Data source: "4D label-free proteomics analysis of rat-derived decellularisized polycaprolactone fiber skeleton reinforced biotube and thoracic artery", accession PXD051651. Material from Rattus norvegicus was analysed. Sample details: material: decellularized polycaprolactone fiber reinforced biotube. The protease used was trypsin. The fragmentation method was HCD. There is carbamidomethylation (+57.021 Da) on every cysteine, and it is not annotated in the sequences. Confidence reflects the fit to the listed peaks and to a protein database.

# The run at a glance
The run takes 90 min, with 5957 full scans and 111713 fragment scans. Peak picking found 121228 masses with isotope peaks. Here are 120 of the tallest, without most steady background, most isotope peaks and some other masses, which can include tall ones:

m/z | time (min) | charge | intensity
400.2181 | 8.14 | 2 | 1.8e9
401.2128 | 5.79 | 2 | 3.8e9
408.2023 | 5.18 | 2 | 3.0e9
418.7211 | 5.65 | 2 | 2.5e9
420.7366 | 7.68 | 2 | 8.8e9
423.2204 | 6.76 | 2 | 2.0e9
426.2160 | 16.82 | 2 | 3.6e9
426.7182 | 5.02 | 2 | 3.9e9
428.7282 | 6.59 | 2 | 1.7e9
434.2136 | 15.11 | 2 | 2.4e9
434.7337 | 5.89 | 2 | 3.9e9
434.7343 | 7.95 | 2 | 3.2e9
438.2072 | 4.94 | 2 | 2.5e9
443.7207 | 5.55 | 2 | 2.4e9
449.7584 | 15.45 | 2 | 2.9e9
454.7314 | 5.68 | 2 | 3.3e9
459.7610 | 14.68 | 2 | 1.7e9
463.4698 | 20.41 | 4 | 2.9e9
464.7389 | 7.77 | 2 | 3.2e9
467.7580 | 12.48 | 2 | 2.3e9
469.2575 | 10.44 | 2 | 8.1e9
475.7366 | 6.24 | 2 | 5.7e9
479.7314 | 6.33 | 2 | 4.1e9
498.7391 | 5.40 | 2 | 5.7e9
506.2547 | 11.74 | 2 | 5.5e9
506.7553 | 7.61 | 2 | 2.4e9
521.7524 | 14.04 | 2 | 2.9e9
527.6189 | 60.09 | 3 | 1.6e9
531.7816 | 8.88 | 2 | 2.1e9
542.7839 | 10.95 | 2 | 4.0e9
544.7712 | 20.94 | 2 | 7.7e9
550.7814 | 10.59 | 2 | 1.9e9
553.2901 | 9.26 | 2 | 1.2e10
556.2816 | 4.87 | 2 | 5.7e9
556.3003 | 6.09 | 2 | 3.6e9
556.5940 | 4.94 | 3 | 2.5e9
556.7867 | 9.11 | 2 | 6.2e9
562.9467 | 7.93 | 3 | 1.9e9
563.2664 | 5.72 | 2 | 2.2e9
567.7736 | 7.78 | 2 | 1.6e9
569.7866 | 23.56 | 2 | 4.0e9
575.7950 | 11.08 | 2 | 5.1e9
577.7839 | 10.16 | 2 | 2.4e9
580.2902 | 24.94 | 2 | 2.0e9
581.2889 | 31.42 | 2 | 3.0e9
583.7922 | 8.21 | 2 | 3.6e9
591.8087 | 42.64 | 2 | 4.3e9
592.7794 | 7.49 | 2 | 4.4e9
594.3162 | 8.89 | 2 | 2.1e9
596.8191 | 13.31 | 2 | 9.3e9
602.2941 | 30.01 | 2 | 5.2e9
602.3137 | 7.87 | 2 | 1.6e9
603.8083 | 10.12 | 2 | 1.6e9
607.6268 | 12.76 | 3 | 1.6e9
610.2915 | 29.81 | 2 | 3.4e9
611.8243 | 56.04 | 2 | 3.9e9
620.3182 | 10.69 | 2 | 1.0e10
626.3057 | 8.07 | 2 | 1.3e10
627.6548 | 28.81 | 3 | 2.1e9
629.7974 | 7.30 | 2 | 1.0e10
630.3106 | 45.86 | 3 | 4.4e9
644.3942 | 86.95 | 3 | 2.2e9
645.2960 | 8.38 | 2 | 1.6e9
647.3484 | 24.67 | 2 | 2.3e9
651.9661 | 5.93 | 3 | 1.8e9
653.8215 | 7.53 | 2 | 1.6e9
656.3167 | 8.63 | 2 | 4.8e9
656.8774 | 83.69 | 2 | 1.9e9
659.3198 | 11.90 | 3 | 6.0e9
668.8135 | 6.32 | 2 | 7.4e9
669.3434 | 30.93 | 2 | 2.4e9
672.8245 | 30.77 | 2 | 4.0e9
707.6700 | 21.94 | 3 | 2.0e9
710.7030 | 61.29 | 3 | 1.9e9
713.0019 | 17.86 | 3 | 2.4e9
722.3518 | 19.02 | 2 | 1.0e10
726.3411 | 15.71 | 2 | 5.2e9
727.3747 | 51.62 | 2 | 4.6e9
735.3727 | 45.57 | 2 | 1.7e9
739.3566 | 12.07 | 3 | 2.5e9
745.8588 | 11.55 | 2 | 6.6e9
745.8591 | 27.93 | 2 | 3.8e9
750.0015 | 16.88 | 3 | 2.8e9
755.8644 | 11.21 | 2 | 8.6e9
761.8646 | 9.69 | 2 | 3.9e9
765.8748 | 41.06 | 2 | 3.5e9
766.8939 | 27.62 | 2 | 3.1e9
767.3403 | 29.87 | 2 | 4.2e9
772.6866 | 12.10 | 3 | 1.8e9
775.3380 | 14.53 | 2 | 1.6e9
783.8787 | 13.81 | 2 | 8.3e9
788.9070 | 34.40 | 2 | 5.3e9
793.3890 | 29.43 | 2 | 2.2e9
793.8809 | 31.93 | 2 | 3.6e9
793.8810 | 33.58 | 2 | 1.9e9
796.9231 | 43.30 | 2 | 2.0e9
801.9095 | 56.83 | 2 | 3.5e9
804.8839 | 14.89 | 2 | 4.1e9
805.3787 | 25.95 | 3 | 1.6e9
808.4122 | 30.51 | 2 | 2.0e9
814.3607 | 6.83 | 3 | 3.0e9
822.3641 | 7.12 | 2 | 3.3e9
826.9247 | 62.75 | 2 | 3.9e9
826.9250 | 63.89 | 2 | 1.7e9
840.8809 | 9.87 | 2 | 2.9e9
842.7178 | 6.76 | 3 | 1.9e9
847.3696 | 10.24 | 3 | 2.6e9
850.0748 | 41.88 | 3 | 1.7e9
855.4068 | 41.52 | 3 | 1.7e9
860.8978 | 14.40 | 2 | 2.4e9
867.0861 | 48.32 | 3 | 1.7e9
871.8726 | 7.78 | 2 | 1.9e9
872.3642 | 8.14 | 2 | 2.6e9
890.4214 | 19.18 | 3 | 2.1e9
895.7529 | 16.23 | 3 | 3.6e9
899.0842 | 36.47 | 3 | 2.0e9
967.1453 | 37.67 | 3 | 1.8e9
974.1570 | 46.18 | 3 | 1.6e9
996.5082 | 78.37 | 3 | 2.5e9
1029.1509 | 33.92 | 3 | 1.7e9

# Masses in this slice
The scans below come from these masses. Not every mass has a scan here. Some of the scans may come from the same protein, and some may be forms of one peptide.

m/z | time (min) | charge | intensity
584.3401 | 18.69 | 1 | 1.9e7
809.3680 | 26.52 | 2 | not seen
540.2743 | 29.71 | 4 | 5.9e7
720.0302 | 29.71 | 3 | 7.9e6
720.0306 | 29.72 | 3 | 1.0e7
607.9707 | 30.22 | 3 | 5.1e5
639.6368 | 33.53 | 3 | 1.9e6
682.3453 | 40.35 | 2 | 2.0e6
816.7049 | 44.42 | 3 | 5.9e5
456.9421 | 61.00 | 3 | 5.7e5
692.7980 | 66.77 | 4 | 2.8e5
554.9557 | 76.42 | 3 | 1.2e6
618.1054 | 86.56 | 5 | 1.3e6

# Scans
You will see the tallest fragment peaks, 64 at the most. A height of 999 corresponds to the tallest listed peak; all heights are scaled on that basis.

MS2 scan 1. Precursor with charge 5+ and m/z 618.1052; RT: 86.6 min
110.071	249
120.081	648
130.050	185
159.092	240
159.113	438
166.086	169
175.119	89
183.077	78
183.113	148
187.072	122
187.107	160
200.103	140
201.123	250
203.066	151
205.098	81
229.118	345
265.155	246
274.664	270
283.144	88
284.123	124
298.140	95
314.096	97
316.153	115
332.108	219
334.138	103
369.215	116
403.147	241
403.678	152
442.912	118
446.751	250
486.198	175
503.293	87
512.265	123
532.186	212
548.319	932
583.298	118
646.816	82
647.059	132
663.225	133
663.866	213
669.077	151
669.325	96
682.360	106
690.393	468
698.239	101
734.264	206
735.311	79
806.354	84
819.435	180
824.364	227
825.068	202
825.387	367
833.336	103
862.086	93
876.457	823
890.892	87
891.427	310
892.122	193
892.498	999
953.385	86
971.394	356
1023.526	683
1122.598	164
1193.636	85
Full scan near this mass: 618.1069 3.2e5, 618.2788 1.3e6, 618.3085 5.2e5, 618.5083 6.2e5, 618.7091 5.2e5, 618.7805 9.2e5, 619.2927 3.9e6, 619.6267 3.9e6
Assigned peaks:
175.119	y(1)
512.265	y(4)
583.298	y(5)
682.360	y(6)
892.498	y(8)
446.751	y(8)^2
503.293	y(9)^2
663.866	y(12)^2
442.912	y(12)^3
825.068	y(20)^3
891.427	y(22)^3
229.118	b(2)
316.153	b(3)
283.144	y(5)-18^2
298.140	b(3)-18
201.123	a(2)
110.071	Imm-H
120.081	Imm-F
159.092	Imm-W
Candidate: LDSVAQWMEHFETWPSHLPIVAHAER - 0.90

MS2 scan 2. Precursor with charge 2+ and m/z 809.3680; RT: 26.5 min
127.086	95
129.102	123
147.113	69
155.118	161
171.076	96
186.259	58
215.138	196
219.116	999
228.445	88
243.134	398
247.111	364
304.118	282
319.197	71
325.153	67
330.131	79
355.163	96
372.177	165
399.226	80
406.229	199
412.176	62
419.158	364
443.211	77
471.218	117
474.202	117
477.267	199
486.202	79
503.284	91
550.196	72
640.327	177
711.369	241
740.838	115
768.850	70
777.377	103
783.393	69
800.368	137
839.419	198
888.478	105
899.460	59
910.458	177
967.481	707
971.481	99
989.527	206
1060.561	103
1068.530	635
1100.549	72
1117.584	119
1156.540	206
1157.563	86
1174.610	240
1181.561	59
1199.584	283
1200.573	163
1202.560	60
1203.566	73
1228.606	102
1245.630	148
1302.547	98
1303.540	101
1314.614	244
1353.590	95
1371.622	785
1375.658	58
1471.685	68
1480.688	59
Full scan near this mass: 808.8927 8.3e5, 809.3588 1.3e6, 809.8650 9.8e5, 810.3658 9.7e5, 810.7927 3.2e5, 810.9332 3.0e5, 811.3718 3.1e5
Assigned peaks:
147.113	y(1)
319.197	y(3)
406.229	y(4)
477.267	y(5)
640.327	y(6)
711.369	y(7)
839.419	y(8)
910.458	y(9)
967.481	y(10)
1068.530	y(11)
1199.584	y(12)
1314.614	y(13)
1371.622	y(14)
247.111	b(2)
419.158	b(4)
550.196	b(5)
129.102	y(1)-18
1181.561	y(12)-18
1353.590	y(14)-18
355.163	b(4)-64
486.202	b(5)-64
219.116	a(2)
800.368	prec-18^2
Candidate: M[Oxidation]VGDMTGAQAYASTAK - 0.99

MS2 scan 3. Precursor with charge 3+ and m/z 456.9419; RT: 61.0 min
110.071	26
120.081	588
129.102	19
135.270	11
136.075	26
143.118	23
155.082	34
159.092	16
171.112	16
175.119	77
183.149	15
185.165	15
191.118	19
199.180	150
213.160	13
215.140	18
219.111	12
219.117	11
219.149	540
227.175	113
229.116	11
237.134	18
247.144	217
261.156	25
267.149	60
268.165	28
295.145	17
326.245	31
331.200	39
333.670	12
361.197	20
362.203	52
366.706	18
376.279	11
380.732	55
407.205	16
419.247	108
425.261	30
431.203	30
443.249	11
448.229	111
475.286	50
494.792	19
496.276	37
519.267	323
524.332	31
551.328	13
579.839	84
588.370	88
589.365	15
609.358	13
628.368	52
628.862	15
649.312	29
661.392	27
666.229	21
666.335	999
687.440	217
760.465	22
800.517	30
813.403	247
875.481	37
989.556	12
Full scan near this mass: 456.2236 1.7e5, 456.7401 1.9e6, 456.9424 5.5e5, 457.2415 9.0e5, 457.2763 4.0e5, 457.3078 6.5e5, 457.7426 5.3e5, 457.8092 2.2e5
Assigned peaks:
175.119	y(1)
425.261	y(3)
524.332	y(4)
661.392	y(5)
331.200	y(5)^2
760.465	y(6)
380.732	y(6)^2
875.481	y(7)
494.792	y(8)^2
551.328	y(9)^2
579.839	y(10)^2
628.368	y(11)^2
419.247	y(11)^3
268.165	b(3)
609.358	b(6)
183.149	a(2)
110.071	Imm-H
Candidate: LPGLIDVHVHLR - 0.90

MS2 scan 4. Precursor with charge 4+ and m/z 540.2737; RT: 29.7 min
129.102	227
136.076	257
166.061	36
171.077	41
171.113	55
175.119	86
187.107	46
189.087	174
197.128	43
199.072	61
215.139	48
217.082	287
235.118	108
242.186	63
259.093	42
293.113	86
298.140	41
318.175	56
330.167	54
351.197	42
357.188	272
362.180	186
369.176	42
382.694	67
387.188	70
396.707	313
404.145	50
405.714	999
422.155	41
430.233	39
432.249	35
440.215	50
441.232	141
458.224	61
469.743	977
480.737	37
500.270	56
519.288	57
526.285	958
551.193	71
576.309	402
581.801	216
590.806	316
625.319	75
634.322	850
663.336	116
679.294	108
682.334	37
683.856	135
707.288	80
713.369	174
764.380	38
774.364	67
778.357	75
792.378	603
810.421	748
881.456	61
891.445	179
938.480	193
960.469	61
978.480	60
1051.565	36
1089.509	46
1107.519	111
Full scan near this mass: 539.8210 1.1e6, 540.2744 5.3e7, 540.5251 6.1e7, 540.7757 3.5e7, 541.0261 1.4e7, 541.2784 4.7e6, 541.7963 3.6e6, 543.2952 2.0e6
Assigned peaks:
175.119	y(1)
519.288	y(5)
576.309	y(6)
713.369	y(7)
357.188	y(7)^2
810.421	y(8)
405.714	y(8)^2
881.456	y(9)
441.232	y(9)^2
938.480	y(10)
469.743	y(10)^2
1051.565	y(11)
526.285	y(11)^2
351.197	y(11)^3
590.806	y(12)^2
634.322	y(13)^2
683.856	y(14)^2
682.334	y(19)^3
242.186	b(2)
500.270	b(4)
663.336	b(5)
792.378	b(6)
891.445	b(7)
978.480	b(8)
1107.519	b(9)
396.707	y(8)-18^2
581.801	y(12)-18^2
625.319	y(13)-18^2
774.364	b(6)-18
960.469	b(8)-18
480.737	b(8)-18^2
1089.509	b(9)-18
764.380	a(6)
171.113	LG internal
187.107	VS internal
189.087	SE-28 internal
199.072	SE-18 internal
217.082	SE internal
235.118	PH internal
259.093	EE internal
293.113	EY internal
330.167	SEL internal
369.176	KEE-18 internal
387.188	KEE internal
404.145	EEY-18 internal
422.155	EEY internal
136.076	Imm-Y
Candidate: IKEEYEVSELGAPHGSASVR - 0.99

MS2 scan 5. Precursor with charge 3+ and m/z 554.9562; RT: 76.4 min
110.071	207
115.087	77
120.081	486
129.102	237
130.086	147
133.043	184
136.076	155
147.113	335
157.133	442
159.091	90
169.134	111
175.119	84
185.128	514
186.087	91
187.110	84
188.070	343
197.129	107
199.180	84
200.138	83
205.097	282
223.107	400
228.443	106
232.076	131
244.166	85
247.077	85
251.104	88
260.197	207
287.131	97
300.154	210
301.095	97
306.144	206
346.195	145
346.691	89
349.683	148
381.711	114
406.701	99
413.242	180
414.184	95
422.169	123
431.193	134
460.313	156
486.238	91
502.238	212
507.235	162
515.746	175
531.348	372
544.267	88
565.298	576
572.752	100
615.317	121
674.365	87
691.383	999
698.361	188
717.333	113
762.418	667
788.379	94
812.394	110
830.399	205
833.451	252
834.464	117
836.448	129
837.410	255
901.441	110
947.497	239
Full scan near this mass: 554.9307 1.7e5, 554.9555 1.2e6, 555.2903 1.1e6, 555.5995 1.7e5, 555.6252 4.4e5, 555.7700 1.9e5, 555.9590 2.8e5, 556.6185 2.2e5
Assigned peaks:
147.113	y(1)
260.197	y(2)
460.313	y(4)
531.348	y(5)
691.383	y(6)
346.195	y(6)^2
762.418	y(7)
381.711	y(7)^2
833.451	y(8)
947.497	y(9)
185.128	b(2)
413.242	b(4)
615.317	b(6)
830.399	b(8)
901.441	b(9)
129.102	y(1)-18
130.086	y(1)-17
698.361	b(7)-18
812.394	b(8)-18
157.133	a(2)
186.087	NA internal
232.076	AC internal
300.154	ALD internal
431.193	ALDM internal
133.043	Imm-C(cam)
Candidate: LALDMATNAACASLLK - 0.99

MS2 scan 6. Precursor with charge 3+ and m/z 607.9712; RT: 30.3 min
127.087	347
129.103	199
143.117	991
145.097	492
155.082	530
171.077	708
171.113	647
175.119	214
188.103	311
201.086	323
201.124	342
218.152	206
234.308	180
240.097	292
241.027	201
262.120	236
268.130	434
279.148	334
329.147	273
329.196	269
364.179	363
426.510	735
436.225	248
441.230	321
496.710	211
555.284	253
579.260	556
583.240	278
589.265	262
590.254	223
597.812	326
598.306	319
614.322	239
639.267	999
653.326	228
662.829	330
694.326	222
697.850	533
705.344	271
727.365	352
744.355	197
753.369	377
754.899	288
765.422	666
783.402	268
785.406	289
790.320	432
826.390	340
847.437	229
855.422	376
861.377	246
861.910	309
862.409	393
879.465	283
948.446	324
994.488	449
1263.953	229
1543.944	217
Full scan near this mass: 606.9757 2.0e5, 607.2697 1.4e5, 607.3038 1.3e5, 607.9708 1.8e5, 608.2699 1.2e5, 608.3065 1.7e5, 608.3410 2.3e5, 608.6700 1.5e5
Assigned peaks:
218.152	y(2)
145.097	y(3)^2
555.284	y(5)
765.422	y(7)
879.465	y(8)
994.488	y(9)
597.812	y(11)^2
697.850	y(13)^2
826.390	y(15)^2
861.910	y(16)^2
171.113	b(2)
129.103	y(1)-18
201.124	y(2)-17
653.326	y(12)-18^2
753.369	y(14)-17^2
694.326	b(13)-17^2
143.117	a(2)
329.147	AEQ internal
862.409	y(16)^2 isotope
Candidate: VAEQAESIDNPLHEAAK - 0.99

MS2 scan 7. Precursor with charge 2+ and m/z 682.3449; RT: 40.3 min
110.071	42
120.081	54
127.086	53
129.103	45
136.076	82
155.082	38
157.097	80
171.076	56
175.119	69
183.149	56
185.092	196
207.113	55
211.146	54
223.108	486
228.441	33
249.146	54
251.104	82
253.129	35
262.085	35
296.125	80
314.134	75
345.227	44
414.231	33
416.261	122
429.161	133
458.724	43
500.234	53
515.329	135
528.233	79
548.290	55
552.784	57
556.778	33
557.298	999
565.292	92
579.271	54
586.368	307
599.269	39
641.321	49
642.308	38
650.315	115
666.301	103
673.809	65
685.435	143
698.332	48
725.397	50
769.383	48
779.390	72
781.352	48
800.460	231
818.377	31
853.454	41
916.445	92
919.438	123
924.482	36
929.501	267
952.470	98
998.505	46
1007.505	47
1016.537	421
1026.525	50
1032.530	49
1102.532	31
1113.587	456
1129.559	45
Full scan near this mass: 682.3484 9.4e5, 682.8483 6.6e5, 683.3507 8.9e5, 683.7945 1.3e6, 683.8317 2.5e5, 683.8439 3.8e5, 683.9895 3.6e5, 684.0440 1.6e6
Assigned peaks:
175.119	y(1)
345.227	y(3)
416.261	y(4)
515.329	y(5)
586.368	y(6)
685.435	y(7)
800.460	y(8)
929.501	y(9)
1016.537	y(10)
1113.587	y(11)
557.298	y(11)^2
251.104	b(2)
548.290	y(11)-18^2
223.108	a(2)
157.097	PS-28 internal
185.092	PS internal
296.125	PSE-18 internal
314.134	PSE internal
429.161	PSED internal
528.233	PSEDV internal
599.269	PSEDVA internal
136.076	Imm-Y
Candidate: SYPSEDVAVAVAR - 0.99

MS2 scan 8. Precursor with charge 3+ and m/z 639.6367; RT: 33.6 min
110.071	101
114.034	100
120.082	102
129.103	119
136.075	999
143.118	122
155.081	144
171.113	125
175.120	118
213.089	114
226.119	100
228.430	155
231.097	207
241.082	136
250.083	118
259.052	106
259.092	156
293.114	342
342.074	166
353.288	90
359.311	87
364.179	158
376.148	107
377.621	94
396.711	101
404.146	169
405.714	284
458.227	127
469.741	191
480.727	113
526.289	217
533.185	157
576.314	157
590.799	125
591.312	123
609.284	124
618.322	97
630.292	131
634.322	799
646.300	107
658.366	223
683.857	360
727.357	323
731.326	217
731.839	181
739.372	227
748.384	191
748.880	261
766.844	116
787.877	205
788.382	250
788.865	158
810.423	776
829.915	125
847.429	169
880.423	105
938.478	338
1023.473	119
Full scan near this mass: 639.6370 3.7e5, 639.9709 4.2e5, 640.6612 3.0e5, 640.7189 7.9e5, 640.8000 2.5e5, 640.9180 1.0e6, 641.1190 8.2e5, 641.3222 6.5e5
Relative to scan 4, the neutral mass is about 241.18 Da lighter. Shared peaks include scan 4's y(8), y(8)^2, y(10), y(10)^2, y(11)^2, y(12)^2, y(13)^2 and y(14)^2. Shifted by that mass: scan 4's b(4) to 259.092 (b(2) here).
Assigned peaks:
175.120	y(1)
576.314	y(6)
810.423	y(8)
405.714	y(8)^2
938.478	y(10)
469.741	y(10)^2
526.289	y(11)^2
590.799	y(12)^2
634.322	y(13)^2
683.857	y(14)^2
748.384	y(15)^2
829.915	y(16)^2
259.092	b(2)
396.711	y(8)-18^2
739.372	y(15)-18^2
241.082	b(2)-18
404.146	b(3)-18
533.185	b(4)-18
231.097	a(2)
143.118	LG-28 internal
171.113	LG internal
226.119	GAP internal
293.114	EY internal
110.071	Imm-H
136.075	Imm-Y
748.880	y(15)^2 isotope
Candidate: EEYEVSELGAPHGSASVR - 0.99

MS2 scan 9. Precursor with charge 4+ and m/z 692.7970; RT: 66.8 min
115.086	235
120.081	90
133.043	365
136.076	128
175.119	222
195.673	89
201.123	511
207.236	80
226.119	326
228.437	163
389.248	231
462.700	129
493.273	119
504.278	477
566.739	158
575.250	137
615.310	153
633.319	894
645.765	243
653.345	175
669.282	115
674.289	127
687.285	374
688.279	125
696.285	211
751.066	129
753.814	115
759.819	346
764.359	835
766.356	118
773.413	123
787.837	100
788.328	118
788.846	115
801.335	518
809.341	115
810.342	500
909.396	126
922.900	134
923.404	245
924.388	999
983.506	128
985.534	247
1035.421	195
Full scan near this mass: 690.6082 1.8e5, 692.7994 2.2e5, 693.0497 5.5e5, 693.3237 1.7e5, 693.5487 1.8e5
Assigned peaks:
175.119	y(1)
389.248	y(3)
504.278	y(4)
633.319	y(5)
764.359	y(6)
924.388	y(7)
462.700	y(7)^2
575.250	y(9)^2
759.819	b(12)^2
810.342	b(13)^2
922.900	b(15)^2
615.310	y(5)-18
1035.421	y(8)-17
566.739	y(9)-17^2
674.289	y(11)-17^2
801.335	b(13)-18^2
201.123	a(2)
226.119	PQ internal
133.043	Imm-C(cam)
923.404	b(15)^2 isotope
Candidate: DLPWAHCNHSWNTPQCMEDTLR - 0.90

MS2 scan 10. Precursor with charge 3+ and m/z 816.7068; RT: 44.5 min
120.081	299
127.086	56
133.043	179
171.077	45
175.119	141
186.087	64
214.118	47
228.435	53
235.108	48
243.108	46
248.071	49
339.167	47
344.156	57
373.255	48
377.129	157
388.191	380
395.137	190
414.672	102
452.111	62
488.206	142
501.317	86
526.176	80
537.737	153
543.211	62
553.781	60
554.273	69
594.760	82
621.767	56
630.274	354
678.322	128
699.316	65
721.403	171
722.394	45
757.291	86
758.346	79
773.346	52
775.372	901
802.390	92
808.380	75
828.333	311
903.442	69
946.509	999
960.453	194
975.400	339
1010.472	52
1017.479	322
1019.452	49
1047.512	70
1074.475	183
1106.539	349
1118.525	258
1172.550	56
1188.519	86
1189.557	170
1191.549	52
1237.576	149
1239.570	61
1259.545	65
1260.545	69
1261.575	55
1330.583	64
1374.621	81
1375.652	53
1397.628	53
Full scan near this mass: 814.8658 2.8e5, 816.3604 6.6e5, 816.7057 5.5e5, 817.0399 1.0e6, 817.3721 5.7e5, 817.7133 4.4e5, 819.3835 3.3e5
Assigned peaks:
175.119	y(1)
678.322	y(5)
775.372	y(6)
388.191	y(6)^2
903.442	y(7)
960.453	y(8)
1017.479	y(9)
1118.525	y(10)
1189.557	y(11)
1374.621	y(13)
757.291	b(6)
828.333	b(7)
414.672	b(7)^2
975.400	b(8)
488.206	b(8)^2
1074.475	b(9)
537.737	b(9)^2
1188.519	b(10)
594.760	b(10)^2
1259.545	b(11)
630.274	b(11)^2
1330.583	b(12)
773.346	b(15)^2
758.346	y(6)-17
1172.550	y(11)-17
802.390	y(15)-17^2
1010.472	b(9)-64
621.767	b(11)-17^2
186.087	NA internal
214.118	VN internal
243.108	GGQ internal
344.156	TGGQ internal
120.081	Imm-F
1260.545	b(11) isotope
Candidate: [Acetyl]-M[Oxidation]NHTSQAFVNAATGGQPPNYER - 0.99
Another precursor seems to contribute: FSCMCPQGYQVVR, 2+, precursor 816.36. Ions: b(2) 235.108, y(3) 373.255, b(3) 395.137, y(4) 501.317, b(4) 526.176, y(6) 721.403, y(8) 946.509, y(9) 1106.539, y(10) 1237.576

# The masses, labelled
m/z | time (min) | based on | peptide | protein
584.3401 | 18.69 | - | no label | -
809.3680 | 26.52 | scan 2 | M[Oxidation]VGDMTGAQAYASTAK | ifitm3
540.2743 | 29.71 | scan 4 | IKEEYEVSELGAPHGSASVR | ifitm3
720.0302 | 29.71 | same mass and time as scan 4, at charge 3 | IKEEYEVSELGAPHGSASVR | ifitm3
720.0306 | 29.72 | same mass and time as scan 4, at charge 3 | IKEEYEVSELGAPHGSASVR | ifitm3
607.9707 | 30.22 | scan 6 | VAEQAESIDNPLHEAAK | Ostf1
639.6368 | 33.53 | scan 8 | EEYEVSELGAPHGSASVR | ifitm3
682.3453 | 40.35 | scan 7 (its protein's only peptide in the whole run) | SYPSEDVAVAVAR | Slc38a7 (rests on one peptide)
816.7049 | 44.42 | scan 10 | [Acetyl]-M[Oxidation]NHTSQAFVNAATGGQPPNYER | ifitm3
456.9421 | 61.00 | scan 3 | LPGLIDVHVHLR | Cad
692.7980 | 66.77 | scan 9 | DLPWAHCNHSWNTPQCMEDTLR | Slc6a6
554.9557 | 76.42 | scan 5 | LALDMATNAACASLLK | Ostf1
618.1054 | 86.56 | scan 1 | LDSVAQWMEHFETWPSHLPIVAHAER | Cad

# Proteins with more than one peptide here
- Scans 1 and 3: 2 peptides of Multifunctional protein CAD (Cad, A0A8I5ZMM2). These scans cover residues 1543-1554 and 1647-1672 of its 2321 residues.
- Scans 2, 4, 8 and 10: 4 peptides of Interferon-induced transmembrane protein 3 (ifitm3, P26376). These scans cover residues 1-42 and 89-104 of its 137 residues.
- Scans 5 and 6: 2 peptides of Osteoclast-stimulating factor 1 (Ostf1, Q6P686). These scans cover residues 66-82 and 175-190 of its 214 residues.